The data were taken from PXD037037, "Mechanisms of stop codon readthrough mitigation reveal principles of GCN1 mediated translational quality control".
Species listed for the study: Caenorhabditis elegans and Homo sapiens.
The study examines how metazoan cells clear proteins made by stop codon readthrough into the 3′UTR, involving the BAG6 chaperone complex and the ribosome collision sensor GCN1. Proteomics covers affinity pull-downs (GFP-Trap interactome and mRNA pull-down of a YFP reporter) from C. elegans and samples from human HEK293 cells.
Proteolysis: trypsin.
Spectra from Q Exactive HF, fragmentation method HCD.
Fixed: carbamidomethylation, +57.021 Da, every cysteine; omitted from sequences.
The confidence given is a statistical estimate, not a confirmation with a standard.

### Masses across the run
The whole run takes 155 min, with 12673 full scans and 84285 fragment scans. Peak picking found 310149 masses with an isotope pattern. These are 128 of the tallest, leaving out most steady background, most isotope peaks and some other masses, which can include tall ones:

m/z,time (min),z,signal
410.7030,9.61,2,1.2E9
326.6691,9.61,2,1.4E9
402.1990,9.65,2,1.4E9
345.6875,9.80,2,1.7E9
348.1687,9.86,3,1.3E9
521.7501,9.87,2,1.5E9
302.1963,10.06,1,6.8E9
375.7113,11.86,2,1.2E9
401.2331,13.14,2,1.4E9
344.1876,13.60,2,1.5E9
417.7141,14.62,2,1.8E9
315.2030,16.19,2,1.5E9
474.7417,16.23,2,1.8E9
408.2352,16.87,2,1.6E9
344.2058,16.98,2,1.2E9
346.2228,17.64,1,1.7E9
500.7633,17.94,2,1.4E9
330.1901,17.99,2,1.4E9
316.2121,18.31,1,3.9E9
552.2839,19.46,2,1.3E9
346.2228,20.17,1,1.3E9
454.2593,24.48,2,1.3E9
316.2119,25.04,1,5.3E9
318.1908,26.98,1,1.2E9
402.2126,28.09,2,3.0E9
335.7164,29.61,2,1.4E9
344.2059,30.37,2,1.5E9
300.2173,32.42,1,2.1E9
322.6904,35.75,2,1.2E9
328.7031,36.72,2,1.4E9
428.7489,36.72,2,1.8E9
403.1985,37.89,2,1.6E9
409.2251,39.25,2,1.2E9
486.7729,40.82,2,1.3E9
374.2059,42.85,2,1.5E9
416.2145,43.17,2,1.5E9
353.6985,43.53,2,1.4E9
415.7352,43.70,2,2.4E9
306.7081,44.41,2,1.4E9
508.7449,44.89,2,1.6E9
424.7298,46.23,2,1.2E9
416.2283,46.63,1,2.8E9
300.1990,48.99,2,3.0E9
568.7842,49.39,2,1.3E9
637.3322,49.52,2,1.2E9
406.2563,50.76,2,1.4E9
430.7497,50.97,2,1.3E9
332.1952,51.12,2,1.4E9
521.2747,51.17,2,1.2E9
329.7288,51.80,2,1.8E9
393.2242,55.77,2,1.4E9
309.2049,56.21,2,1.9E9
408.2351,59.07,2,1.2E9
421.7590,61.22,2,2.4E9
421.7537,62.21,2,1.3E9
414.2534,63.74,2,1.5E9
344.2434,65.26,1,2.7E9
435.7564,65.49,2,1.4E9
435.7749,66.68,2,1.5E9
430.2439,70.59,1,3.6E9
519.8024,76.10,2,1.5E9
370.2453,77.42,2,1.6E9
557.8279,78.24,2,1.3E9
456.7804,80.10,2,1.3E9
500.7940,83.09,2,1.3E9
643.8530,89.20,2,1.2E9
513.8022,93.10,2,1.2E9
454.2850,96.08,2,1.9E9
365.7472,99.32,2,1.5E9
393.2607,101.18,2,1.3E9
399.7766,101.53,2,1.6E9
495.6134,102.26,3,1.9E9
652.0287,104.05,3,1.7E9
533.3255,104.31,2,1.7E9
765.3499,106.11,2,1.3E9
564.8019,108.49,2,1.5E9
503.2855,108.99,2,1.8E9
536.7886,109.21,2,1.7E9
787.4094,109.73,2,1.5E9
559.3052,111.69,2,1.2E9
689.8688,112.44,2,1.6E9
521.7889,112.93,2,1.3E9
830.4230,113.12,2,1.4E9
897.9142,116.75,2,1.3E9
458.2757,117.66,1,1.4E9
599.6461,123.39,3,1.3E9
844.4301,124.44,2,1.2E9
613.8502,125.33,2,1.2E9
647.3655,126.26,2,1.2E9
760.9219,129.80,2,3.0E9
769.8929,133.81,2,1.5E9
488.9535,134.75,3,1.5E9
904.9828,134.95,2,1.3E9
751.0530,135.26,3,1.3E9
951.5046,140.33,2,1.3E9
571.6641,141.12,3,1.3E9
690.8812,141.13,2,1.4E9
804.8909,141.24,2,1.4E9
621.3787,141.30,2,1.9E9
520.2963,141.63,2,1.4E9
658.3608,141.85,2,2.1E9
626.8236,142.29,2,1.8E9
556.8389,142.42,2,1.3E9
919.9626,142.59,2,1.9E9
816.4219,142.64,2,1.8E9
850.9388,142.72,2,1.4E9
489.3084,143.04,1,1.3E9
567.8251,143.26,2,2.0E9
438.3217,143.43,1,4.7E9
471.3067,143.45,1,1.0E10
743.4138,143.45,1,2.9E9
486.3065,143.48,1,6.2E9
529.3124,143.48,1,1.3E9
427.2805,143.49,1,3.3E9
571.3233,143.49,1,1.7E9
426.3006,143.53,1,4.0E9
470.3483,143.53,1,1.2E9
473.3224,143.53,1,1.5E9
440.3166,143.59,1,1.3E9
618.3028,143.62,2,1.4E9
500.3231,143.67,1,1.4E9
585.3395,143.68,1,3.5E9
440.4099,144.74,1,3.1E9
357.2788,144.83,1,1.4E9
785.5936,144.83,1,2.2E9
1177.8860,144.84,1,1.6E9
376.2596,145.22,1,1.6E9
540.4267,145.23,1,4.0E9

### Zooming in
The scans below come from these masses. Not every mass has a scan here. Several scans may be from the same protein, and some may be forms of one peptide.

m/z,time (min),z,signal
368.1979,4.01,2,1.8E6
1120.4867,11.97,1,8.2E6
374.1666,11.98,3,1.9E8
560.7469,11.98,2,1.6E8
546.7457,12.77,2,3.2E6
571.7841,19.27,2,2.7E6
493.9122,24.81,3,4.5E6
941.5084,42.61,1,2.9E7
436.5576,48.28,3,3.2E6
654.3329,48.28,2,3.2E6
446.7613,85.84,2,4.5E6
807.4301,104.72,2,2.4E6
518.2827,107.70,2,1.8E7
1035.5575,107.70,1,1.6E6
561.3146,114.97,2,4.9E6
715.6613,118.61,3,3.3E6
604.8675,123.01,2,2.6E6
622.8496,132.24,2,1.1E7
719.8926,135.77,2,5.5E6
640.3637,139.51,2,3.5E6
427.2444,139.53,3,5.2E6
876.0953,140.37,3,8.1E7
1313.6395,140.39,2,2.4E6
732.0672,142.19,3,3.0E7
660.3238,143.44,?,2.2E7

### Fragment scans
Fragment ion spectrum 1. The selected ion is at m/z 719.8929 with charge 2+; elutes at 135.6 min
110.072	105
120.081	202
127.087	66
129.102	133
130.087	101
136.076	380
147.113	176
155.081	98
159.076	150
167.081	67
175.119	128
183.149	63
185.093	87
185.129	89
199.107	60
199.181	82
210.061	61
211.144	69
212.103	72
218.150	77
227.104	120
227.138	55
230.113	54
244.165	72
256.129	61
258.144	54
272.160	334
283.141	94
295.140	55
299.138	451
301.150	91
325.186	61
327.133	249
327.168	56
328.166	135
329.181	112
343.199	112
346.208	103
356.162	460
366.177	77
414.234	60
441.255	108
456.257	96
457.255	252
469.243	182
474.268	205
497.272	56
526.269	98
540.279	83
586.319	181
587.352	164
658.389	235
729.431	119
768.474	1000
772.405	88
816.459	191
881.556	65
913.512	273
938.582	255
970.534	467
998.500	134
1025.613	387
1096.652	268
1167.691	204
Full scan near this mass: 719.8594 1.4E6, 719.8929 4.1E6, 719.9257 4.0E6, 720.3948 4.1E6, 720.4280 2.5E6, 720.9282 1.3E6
Fragment annotation:
y1-H2O: 129.102
y1-NH3: 130.087
y1: 147.113
internal-SAA-H2O: 212.103
y2: 218.150
internal-SAA: 230.113
internal-PSA: 256.129
internal-PSAA: 327.168
a3: 328.166
y3-NH3: 329.181
internal-SAAI: 343.199
y3: 346.208
b3: 356.162
a4: 441.255
y4-H2O: 456.257
y9^2+: 457.255
b4: 469.243
y4: 474.268
b5: 526.269
y5: 587.352
y6: 658.389
y7: 729.431
y8: 816.459
y9: 913.512
y10: 970.534
Ranking:
- (-17.03)-QMLLGPSAAIQQAK (confidence 99%)
From: Mitochondrial import receptor subunit TOM22 homolog (tomm-22, O17287)

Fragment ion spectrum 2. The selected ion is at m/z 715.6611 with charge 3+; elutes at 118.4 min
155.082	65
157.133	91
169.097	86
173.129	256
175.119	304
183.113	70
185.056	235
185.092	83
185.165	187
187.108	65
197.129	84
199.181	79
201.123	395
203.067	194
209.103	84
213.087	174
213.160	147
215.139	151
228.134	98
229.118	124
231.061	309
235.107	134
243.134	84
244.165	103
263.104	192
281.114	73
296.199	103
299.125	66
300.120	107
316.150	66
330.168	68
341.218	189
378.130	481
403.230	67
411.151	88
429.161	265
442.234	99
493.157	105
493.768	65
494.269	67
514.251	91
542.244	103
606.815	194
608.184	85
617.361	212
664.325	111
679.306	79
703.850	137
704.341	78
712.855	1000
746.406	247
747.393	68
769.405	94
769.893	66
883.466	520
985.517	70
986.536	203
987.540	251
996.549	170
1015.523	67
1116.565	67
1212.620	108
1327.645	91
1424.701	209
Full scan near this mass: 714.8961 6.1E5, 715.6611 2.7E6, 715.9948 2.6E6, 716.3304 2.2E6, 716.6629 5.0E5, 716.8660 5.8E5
Fragment annotation:
y1: 175.119
internal-PD-CO: 185.092
internal-IV-CO: 185.165
internal-TI-H2O: 197.129
internal-DI-CO: 201.123
a2: 203.067
internal-PD: 213.087
internal-IV: 213.160
internal-TI: 215.139
internal-DI: 229.118
b2: 231.061
internal-DF-CO: 235.107
internal-EI: 243.134
internal-DF: 263.104
internal-PDS: 300.120
internal-SEI: 330.168
b3: 378.130
y3: 403.230
internal-PDSE: 429.161
y7^2+: 442.234
b4: 493.157
internal-PDSEI: 542.244
y10^2+: 606.815
b5: 608.184
y5: 617.361
y11^2+: 664.325
internal-PDSEIH: 679.306
y12-H2O^2+: 703.850
y12-NH3^2+: 704.341
y12^2+: 712.855
y6: 746.406
y13^2+: 769.405
y7: 883.466
y8: 996.549
y10: 1212.620
y11: 1327.645
y12: 1424.701
Ranking:
- DDFDDIPDSEIHETIVER (confidence 99%)
From: Mitochondrial import receptor subunit TOM22 homolog (tomm-22, O17287)

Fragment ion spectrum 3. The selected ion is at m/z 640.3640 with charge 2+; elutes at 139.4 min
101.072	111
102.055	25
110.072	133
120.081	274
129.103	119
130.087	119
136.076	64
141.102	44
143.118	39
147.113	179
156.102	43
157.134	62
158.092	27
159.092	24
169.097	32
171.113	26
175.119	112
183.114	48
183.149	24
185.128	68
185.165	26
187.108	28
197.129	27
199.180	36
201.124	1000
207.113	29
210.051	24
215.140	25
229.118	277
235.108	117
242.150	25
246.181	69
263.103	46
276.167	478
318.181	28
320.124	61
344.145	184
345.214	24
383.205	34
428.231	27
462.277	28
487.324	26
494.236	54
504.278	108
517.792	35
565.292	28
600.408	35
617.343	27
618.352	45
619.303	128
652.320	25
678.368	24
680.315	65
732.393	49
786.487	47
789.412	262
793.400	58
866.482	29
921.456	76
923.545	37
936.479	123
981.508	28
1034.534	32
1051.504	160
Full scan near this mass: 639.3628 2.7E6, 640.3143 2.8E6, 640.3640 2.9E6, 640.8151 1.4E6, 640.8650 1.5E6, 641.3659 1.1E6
Fragment annotation:
imm. Q: 101.072
imm. H: 110.072
y1-H2O: 129.103
y1-NH3: 130.087
y1: 147.113
imm. W: 159.092
a2: 201.124
b2: 229.118
internal-LQ: 242.150
y2: 246.181
internal-WIQ: 428.231
y7^2+: 462.277
y4: 487.324
b4: 494.236
y8-NH3^2+: 517.792
internal-LQHW: 565.292
y5: 600.408
a5: 652.320
b5: 680.315
y6: 786.487
b6: 793.400
b7: 921.456
y7: 923.545
b8: 1034.534
Ranking:
- DLQHWIQLVK (confidence 99%)
From: Lipase (lipl-7, O17766)
Probably mixed in: DIDFGIDLDTR, charge 2, m/z 640.31; its peaks: y1 175.119, y2 276.167, b3 344.145, y4 504.278, y5 619.303, y6 732.393, y7 789.412, y8 936.479, y9 1051.504

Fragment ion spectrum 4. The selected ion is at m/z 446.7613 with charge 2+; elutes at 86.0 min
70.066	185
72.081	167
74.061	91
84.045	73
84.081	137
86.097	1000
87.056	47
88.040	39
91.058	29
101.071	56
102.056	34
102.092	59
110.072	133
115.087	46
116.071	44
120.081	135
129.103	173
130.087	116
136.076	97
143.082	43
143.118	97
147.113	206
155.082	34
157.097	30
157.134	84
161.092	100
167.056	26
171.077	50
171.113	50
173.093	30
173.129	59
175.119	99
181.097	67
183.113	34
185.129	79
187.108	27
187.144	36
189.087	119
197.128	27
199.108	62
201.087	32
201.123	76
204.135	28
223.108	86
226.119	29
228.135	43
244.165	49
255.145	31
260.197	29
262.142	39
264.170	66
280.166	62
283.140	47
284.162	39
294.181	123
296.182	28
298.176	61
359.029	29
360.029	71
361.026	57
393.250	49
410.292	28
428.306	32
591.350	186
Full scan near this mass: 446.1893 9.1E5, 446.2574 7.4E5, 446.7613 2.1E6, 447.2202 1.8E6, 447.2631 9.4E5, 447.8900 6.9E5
Fragment annotation:
imm. P: 70.066
imm. V: 72.081
a1: 74.061
imm. K-NH3: 84.081
imm. L/I: 86.097
imm. F: 120.081
y1-H2O: 129.103
y1-NH3: 130.087
y1: 147.113
a2: 161.092
b2-H2O: 171.077
internal-PT-CO: 171.113
internal-SI-CO: 173.129
internal-PT-H2O: 181.097
internal-SI-H2O: 183.113
b2: 189.087
internal-PT: 199.108
internal-SI: 201.123
internal-SIP-H2O: 280.166
b3-H2O: 284.162
y2: 294.181
y5^2+: 296.182
internal-SIP: 298.176
y3: 393.250
y5: 591.350
Ranking:
- TSIPTVFK (confidence 80%)
From: TRYpsin-like protease (try-16, O62231), if the peptide is right

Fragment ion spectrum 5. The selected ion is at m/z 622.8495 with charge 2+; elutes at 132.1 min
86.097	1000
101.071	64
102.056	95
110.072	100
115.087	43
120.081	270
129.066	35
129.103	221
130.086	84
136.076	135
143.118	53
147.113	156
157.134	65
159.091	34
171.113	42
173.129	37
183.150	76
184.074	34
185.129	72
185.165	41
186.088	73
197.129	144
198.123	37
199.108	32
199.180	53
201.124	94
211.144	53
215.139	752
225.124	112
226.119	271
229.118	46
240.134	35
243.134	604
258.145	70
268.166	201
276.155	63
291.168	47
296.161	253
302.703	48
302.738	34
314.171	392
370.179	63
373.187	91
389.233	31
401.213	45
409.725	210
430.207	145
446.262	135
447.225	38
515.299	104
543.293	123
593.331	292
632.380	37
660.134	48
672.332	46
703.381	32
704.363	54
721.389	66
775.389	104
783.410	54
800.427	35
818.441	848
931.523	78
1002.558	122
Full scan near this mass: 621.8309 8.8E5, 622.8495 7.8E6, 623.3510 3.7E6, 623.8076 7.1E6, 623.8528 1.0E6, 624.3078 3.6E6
Fragment annotation:
imm. L/I: 86.097
imm. Q: 101.071
a1: 102.056
imm. F: 120.081
y1-H2O: 129.103
y1-NH3: 130.086
internal-GI-CO: 143.118
y1: 147.113
internal-LA-CO: 157.134
internal-GI: 171.113
internal-LP-CO: 183.150
internal-LA: 185.129
internal-PQ-CO: 198.123
internal-LP: 211.144
a2: 215.139
b2-H2O: 225.124
internal-PQ: 226.119
b2: 243.134
y2-H2O: 258.145
y2: 276.155
b3-H2O: 296.161
b3: 314.171
internal-PQF: 373.187
y7-NH3^2+: 401.213
y7^2+: 409.725
internal-PQFG: 430.207
y4: 446.262
internal-FGIE: 447.225
internal-PQFGI: 543.293
y5: 593.331
internal-PQFGIE: 672.332
y6-H2O: 703.381
y6-NH3: 704.363
y6: 721.389
y7-H2O: 800.427
y7: 818.441
y8: 931.523
y9: 1002.558
Ranking:
- ELALPQFGIEK (confidence 99%)
From: Hepatocyte growth factor-regulated tyrosine kinase substrate (hgrs-1, Q17796)

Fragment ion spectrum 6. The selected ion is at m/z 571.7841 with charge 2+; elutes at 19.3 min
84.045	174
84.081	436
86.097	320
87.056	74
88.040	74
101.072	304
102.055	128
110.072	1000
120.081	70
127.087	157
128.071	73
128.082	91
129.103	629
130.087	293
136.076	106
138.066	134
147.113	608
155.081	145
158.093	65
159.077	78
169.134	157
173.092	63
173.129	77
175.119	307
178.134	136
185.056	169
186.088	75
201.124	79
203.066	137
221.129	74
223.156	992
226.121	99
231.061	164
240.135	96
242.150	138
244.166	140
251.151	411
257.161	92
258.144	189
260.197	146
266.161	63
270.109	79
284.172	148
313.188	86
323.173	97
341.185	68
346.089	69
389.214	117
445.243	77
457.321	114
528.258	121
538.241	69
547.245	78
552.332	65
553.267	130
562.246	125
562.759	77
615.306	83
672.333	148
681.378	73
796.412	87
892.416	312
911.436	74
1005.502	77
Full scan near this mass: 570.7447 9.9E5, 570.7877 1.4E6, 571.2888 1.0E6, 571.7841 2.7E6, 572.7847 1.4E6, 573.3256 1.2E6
Fragment annotation:
imm. E-H2O: 84.045
imm. K-NH3: 84.081
imm. L/I: 86.097
imm. N: 87.056
imm. Q: 101.072
imm. E: 102.055
imm. H: 110.072
internal-GP-CO: 127.087
y1-H2O: 129.103
y1-NH3: 130.087
imm. Y: 136.076
y1: 147.113
internal-GP: 155.081
a2: 223.156
b2: 251.151
y2-H2O: 257.161
y2-NH3: 258.144
y3: 389.214
b5: 528.258
y5: 615.306
y6: 672.333
y8: 892.416
y9: 1005.502
Ranking:
- HIGYGPENQK (confidence 99%)
From: Lipase (lipl-7, O17766)

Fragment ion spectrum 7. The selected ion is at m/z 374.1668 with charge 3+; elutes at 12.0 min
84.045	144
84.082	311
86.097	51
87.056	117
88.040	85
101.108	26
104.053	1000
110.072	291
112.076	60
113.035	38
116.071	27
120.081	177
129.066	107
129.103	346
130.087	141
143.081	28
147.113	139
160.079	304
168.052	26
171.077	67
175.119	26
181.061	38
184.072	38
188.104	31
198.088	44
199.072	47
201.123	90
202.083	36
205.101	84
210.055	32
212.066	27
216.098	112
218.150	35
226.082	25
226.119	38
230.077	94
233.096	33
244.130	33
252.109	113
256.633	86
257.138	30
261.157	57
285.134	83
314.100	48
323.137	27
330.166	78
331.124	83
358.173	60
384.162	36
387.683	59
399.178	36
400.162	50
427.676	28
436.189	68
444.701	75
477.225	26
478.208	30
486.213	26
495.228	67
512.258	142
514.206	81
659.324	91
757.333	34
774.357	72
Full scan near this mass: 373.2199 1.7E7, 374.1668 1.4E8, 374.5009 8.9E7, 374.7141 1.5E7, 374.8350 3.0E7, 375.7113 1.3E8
Fragment annotation:
imm. K-NH3: 84.082
imm. N: 87.056
imm. D: 88.040
imm. K: 101.108
imm. M: 104.053
imm. H: 110.072
imm. F: 120.081
y1-H2O: 129.103
y1-NH3: 130.087
y1: 147.113
y3^2+: 188.104
internal-TN-H2O: 198.088
internal-ND-CO: 202.083
a2: 205.101
internal-TN: 216.098
internal-ND: 230.077
b2: 233.096
y2-NH3: 244.130
internal-HN: 252.109
y4^2+: 256.633
internal-FH-CO: 257.138
y2: 261.157
internal-FH: 285.134
y5^2+: 330.166
internal-TND: 331.124
y3-NH3: 358.173
y6^2+: 387.683
internal-FHN: 399.178
internal-DFH: 400.162
y7-NH3^2+: 436.189
y7^2+: 444.701
y8-H2O^2+: 486.213
y8^2+: 495.228
y4: 512.258
internal-NDFH: 514.206
y5: 659.324
y6-NH3: 757.333
y6: 774.357
Ranking:
- MTNDFHNNK (confidence 99%)
From: Small ribosomal subunit protein eS17 (rps-17, O01692)

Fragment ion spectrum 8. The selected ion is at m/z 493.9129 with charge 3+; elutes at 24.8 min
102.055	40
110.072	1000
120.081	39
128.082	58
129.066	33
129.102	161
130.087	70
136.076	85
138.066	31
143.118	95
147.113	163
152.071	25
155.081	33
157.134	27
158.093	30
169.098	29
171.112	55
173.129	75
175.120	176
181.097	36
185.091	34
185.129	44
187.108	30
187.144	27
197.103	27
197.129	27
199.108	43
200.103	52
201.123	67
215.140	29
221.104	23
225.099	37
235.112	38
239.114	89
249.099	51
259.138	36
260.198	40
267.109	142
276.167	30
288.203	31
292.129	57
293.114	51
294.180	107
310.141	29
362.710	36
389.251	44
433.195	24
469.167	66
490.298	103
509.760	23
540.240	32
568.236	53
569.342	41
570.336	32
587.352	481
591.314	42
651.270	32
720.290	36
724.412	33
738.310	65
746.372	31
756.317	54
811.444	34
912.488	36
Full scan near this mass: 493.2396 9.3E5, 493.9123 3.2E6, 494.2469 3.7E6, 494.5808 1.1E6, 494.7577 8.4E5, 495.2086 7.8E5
Fragment annotation:
imm. E: 102.055
imm. H: 110.072
y1-NH3: 158.093
internal-PT-CO: 171.112
internal-VT-CO: 173.129
y1: 175.120
internal-PT-H2O: 181.097
internal-TI-CO: 187.144
internal-SH-CO: 197.103
internal-TI-H2O: 197.129
internal-PT: 199.108
internal-VT: 201.123
internal-TI: 215.140
internal-SH: 225.099
a2: 239.114
b2-H2O: 249.099
y2-NH3: 259.138
b2: 267.109
y2: 276.167
y5^2+: 294.180
y6^2+: 362.710
y3: 389.251
b4: 469.167
y4: 490.298
a5: 540.240
b5: 568.236
y5-H2O: 569.342
y5: 587.352
b6-H2O: 651.270
y6: 724.412
b7-H2O: 738.310
b7: 756.317
y7: 811.444
y8: 912.488
Ranking:
- HESDVTSHPTITR (confidence 99%)
From: LisH domain-containing protein (CELE_F46B6.5, H2L2B2)

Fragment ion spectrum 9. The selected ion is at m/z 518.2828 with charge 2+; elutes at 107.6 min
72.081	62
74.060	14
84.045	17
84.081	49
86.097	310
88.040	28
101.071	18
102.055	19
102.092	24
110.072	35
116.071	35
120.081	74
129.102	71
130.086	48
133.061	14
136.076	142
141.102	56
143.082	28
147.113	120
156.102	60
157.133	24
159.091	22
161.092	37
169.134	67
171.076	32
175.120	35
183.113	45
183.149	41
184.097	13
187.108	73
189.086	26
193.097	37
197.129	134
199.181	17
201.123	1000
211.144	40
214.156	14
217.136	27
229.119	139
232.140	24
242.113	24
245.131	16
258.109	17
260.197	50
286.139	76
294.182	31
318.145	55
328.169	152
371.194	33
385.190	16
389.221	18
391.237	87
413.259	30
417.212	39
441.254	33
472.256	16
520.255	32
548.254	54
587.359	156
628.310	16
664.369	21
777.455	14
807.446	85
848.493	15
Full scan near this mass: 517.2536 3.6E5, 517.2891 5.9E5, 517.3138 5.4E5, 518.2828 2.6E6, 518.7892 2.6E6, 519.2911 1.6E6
Fragment annotation:
imm. V: 72.081
imm. K-NH3: 84.081
imm. L/I: 86.097
a1: 88.040
y1-H2O: 129.102
y1-NH3: 130.086
imm. Y: 136.076
y1: 147.113
internal-PV-CO: 169.134
internal-PV: 197.129
a2: 201.123
internal-MI-CO: 217.136
b2: 229.119
internal-MI: 245.131
y2: 260.197
b3: 286.139
y5^2+: 294.182
internal-GYP: 318.145
internal-PVM: 328.169
y3: 391.237
internal-GYPV: 417.212
internal-PVMI: 441.254
y5: 587.359
y7: 807.446
Ranking:
- DIGYPVMIK (confidence 99%)
From: Propionyl-CoA carboxylase alpha chain, mitochondrial (pcca-1, Q19842)

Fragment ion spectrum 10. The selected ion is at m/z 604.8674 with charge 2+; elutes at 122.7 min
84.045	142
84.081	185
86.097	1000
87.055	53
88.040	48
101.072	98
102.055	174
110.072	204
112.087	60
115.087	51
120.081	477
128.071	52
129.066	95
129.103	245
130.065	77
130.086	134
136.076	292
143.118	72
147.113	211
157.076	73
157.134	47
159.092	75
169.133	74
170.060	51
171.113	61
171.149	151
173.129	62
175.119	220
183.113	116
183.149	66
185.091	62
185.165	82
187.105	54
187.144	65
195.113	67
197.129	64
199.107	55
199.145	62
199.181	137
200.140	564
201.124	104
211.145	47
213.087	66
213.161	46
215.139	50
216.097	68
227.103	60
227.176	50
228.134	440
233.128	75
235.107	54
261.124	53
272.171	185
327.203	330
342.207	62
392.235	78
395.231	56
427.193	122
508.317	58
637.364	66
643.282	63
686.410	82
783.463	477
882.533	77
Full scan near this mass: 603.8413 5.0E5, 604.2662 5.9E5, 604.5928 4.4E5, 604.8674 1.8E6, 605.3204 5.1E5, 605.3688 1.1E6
Fragment annotation:
imm. E-H2O: 84.045
imm. K-NH3: 84.081
imm. L/I: 86.097
a1: 87.055
imm. E: 102.055
y1-H2O: 129.103
y1-NH3: 130.086
y1: 147.113
a2: 200.140
b2: 228.134
b3: 327.203
y7^2+: 392.235
internal-PPSL: 395.231
internal-PPSLL: 508.317
y6: 686.410
y7: 783.463
y8: 882.533
Ranking:
- NLVVPPSLLEK (confidence 98%)
From: TRYpsin-like protease (try-16, O62231)

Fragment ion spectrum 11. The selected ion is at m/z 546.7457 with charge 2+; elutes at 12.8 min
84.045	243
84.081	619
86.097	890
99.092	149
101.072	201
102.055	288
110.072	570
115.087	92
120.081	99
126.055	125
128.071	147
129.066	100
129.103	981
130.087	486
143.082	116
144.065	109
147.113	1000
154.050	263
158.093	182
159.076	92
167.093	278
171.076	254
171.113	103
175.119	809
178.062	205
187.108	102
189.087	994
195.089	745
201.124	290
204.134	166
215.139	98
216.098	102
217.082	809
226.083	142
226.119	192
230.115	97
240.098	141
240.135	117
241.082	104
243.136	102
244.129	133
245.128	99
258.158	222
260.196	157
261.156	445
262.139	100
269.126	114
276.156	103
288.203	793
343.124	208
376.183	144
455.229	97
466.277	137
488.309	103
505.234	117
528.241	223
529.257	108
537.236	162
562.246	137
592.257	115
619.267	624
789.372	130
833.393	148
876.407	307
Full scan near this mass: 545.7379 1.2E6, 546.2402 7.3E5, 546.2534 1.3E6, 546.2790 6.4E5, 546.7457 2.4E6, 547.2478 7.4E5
Fragment annotation:
imm. E-H2O: 84.045
imm. K-NH3: 84.081
imm. L/I: 86.097
imm. E: 102.055
y1-H2O: 129.103
y1-NH3: 130.087
y1: 147.113
a2: 189.087
b2: 217.082
y2-NH3: 244.129
y2: 261.156
b4-H2O: 343.124
y3: 376.183
y5: 562.246
y6: 619.267
y8: 789.372
y9: 876.407
Ranking:
- SESGIGGEDNK (confidence 99%)
From: Solute carrier family 25 member 46 (slc-25a46, Q9U2J0)

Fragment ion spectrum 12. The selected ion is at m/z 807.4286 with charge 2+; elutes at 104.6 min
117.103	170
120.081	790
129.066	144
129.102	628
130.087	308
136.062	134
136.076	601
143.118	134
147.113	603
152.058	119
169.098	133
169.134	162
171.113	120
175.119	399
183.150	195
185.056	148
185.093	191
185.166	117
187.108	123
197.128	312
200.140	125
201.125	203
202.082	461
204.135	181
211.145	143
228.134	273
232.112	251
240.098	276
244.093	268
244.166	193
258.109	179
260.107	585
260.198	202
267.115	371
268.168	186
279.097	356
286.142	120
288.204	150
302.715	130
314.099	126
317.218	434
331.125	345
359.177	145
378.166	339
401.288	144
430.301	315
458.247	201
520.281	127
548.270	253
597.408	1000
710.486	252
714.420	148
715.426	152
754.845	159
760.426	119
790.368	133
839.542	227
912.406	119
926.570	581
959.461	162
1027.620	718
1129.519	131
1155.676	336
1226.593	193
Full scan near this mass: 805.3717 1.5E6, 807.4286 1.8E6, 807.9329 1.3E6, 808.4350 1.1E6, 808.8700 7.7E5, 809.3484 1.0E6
Fragment annotation:
y1: 175.119
b2-NH3: 185.056
b2: 202.082
y2: 288.204
b3-NH3: 314.099
b3: 331.125
y3: 401.288
y5: 597.408
y6: 710.486
y7: 839.542
y8: 926.570
y9: 1027.620
y10: 1155.676
Ranking:
- SNEQQTSEIPVIIR (confidence 99%)
From: LisH domain-containing protein (CELE_F46B6.5, H2L2B2)

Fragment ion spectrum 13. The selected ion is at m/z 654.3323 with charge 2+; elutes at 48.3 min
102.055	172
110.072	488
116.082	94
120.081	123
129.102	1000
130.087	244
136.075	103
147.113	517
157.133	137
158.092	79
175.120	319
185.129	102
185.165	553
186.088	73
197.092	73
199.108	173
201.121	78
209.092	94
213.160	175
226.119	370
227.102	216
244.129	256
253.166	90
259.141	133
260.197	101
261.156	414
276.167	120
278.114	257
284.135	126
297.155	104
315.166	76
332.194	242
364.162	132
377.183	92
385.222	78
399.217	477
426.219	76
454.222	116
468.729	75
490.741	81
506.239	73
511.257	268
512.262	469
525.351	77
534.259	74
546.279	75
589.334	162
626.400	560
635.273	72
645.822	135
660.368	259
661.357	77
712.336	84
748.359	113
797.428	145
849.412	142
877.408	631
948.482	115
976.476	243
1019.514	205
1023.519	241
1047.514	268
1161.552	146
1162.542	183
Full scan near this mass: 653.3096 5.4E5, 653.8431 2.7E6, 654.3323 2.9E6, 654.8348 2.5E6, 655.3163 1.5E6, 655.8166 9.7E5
Fragment annotation:
imm. E: 102.055
imm. F: 120.081
y1-H2O: 129.102
y1-NH3: 130.087
y1: 147.113
y2-NH3: 244.129
b2-NH3: 253.166
y2: 261.156
y3-NH3: 315.166
y3: 332.194
b3: 385.222
p-NH3^2+: 645.822
b6: 748.359
a7: 849.412
b7: 877.408
a8: 948.482
b8: 976.476
a9: 1019.514
b9: 1047.514
b10: 1161.552
Ranking:
- LRDEFSEVANK (confidence 99%)
From: Protein-tyrosine phosphatase (CELE_F47B3.7, O01556)

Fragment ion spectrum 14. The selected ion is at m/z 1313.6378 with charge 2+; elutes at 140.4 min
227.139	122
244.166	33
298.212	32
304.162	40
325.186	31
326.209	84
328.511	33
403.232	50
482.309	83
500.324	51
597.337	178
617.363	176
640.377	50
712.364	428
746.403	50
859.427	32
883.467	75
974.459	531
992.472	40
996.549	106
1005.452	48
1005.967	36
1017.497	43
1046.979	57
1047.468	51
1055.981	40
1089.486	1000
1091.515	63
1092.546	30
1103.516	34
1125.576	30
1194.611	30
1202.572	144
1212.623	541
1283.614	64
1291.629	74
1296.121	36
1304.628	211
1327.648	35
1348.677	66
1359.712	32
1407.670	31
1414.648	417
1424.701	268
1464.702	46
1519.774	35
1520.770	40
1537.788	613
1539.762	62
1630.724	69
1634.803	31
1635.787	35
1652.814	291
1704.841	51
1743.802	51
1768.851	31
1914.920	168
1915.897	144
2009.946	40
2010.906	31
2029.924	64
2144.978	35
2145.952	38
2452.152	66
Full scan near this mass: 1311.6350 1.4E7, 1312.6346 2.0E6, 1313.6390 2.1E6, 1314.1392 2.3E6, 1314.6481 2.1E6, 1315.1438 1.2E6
Compared with scan 2, this peptide measures about 481.30 Da heavier. Shared peaks include scan 2's y3, y5, y6, y7, y8, y10, y11 and y12. Moved by the same mass: that scan's b2 to 712.364 (b6 here), b3 to 859.427 (b7 here), b4 to 974.459 (b8 here), b5 to 1089.486 (b9 here).
Fragment annotation:
b2: 227.139
a3: 298.212
y2: 304.162
b3: 326.209
y3: 403.232
b4: 482.309
b5: 597.337
y5: 617.363
b6: 712.364
y6: 746.403
b7: 859.427
y7: 883.467
b8: 974.459
y8: 996.549
b17^2+: 1005.452
b18-H2O^2+: 1046.979
b18-NH3^2+: 1047.468
b18^2+: 1055.981
b9: 1089.486
b19-H2O^2+: 1103.516
y10-H2O: 1194.611
b10: 1202.572
y10: 1212.623
p-H2O^2+: 1304.628
y11: 1327.648
y12-NH3: 1407.670
b12: 1414.648
y12: 1424.701
y13-H2O: 1519.774
y13-NH3: 1520.770
y13: 1537.788
b14: 1630.724
y14-H2O: 1634.803
y14-NH3: 1635.787
y14: 1652.814
b15: 1743.802
y16: 1914.920
y17: 2029.924
y18: 2144.978
b21: 2452.152
Ranking:
- (+42.01)-ALVRDDFDDIPDSEIHETIVER (confidence 99%)
From: Mitochondrial import receptor subunit TOM22 homolog (tomm-22, O17287)

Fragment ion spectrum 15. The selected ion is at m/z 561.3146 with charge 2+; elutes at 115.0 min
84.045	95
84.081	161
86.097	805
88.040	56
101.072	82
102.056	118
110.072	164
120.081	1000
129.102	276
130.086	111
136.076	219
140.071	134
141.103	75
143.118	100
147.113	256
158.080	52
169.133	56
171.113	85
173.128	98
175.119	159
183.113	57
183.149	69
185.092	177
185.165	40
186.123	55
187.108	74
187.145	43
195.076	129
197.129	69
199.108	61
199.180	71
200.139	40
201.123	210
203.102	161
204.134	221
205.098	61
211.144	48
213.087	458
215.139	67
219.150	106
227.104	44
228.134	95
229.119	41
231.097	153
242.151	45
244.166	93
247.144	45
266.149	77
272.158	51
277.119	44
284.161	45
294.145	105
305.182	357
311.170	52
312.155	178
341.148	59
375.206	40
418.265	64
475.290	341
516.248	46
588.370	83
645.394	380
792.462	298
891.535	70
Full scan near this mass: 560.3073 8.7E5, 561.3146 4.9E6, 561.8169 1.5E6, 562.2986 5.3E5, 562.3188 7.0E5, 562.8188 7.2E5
Fragment annotation:
imm. E-H2O: 84.045
imm. K-NH3: 84.081
imm. L/I: 86.097
a1: 102.056
imm. F: 120.081
y1-H2O: 129.102
y1-NH3: 130.086
internal-GI-CO: 143.118
y1: 147.113
internal-GI: 171.113
internal-TV-CO: 173.128
internal-TV-H2O: 183.113
y2-H2O: 186.123
y2-NH3: 187.108
internal-LT-CO: 187.145
internal-LT-H2O: 197.129
internal-TV: 201.123
a2: 203.102
y2: 204.134
internal-FG: 205.098
b2-H2O: 213.087
internal-LT: 215.139
internal-VF-CO: 219.150
internal-GIG: 228.134
b2: 231.097
internal-VF: 247.144
internal-GLT: 272.158
y3: 305.182
b3-H2O: 312.155
internal-FGIG: 375.206
y4: 418.265
y5: 475.290
b5-H2O: 516.248
y6: 588.370
y7: 645.394
y8: 792.462
y9: 891.535
Ranking:
- ETVFGIGLTGK (confidence 99%)
From: TRYpsin-like protease (try-16, O62231)

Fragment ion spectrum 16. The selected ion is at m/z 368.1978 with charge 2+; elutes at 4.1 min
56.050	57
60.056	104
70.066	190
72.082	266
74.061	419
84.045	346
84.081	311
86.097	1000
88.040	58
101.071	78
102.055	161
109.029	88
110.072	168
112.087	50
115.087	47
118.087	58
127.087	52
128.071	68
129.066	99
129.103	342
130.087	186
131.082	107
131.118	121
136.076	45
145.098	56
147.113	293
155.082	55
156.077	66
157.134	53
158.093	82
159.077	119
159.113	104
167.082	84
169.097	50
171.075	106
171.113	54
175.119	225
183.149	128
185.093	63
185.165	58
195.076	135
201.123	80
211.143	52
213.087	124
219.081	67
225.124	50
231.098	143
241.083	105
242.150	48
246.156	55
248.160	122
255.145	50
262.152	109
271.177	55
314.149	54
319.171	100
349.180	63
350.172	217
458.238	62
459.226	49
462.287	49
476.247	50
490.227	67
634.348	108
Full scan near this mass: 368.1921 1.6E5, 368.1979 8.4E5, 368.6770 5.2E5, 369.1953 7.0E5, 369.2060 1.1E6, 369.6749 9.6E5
Fragment annotation:
a1: 74.061
imm. K-NH3: 84.081
imm. L/I: 86.097
imm. D: 88.040
y1-H2O: 129.103
y1-NH3: 130.087
a2: 131.082
y1: 147.113
b2: 159.077
y2: 248.160
y4: 462.287
y6: 634.348
Ranking:
- TGDITTK (confidence 95%)
From: Propionyl-CoA carboxylase alpha chain, mitochondrial (pcca-1, Q19842)

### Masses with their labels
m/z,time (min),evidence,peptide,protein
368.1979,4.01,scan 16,TGDITTK,pcca-1
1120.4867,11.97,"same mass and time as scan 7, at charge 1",MTNDFHNNK,rps-17
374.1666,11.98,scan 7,MTNDFHNNK,rps-17
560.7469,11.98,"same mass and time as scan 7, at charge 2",MTNDFHNNK,rps-17
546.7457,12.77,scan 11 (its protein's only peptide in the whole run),SESGIGGEDNK,slc-25a46 (rests on one peptide)
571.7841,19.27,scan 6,HIGYGPENQK,lipl-7
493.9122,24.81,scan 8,HESDVTSHPTITR,LisH domain-containing protein (H2L2B2)
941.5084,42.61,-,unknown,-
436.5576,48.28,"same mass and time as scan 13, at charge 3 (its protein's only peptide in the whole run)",LRDEFSEVANK,Protein-tyrosine phosphatase (O01556) (rests on one peptide)
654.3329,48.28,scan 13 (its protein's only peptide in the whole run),LRDEFSEVANK,Protein-tyrosine phosphatase (O01556) (rests on one peptide)
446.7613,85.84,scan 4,TSIPTVFK (uncertain),"try-16, if the peptide is right"
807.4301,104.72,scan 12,SNEQQTSEIPVIIR,LisH domain-containing protein (H2L2B2)
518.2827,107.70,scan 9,DIGYPVMIK,pcca-1
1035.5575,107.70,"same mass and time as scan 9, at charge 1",DIGYPVMIK,pcca-1
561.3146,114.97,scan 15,ETVFGIGLTGK,try-16
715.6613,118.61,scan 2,DDFDDIPDSEIHETIVER,tomm-22
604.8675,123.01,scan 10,NLVVPPSLLEK,try-16
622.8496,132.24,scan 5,ELALPQFGIEK,hgrs-1
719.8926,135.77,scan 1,(-17.03)-QMLLGPSAAIQQAK,tomm-22
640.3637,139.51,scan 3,DLQHWIQLVK,lipl-7
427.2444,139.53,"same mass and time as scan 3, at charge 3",DLQHWIQLVK,lipl-7
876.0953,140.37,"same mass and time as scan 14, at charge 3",(+42.01)-ALVRDDFDDIPDSEIHETIVER,tomm-22
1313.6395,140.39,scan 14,(+42.01)-ALVRDDFDDIPDSEIHETIVER,tomm-22
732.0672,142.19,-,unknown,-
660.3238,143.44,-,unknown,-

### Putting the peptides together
- Scans 1, 2 and 14: 3 peptides of Mitochondrial import receptor subunit TOM22 homolog (tomm-22, O17287). These scans cover residues 2-23 and 94-107 of its 109 residues.
- Scans 3 and 6: 2 peptides of Lipase (lipl-7, O17766). These scans cover residues 122-131 and 286-295 of its 409 residues.
- Scans 8 and 12: 2 peptides of LisH domain-containing protein (CELE_F46B6.5, H2L2B2). These scans cover residues 489-501 and 577-590 of its 831 residues.
- Scans 9 and 16: 2 peptides of Propionyl-CoA carboxylase alpha chain, mitochondrial (pcca-1, Q19842). These scans cover residues 197-205 and 482-488 of its 724 residues.
- Scans 10 and 15: 2 peptides of TRYpsin-like protease (try-16, O62231). These scans cover residues 107-117 and 511-521 of its 643 residues. Scan 4 may belong here too.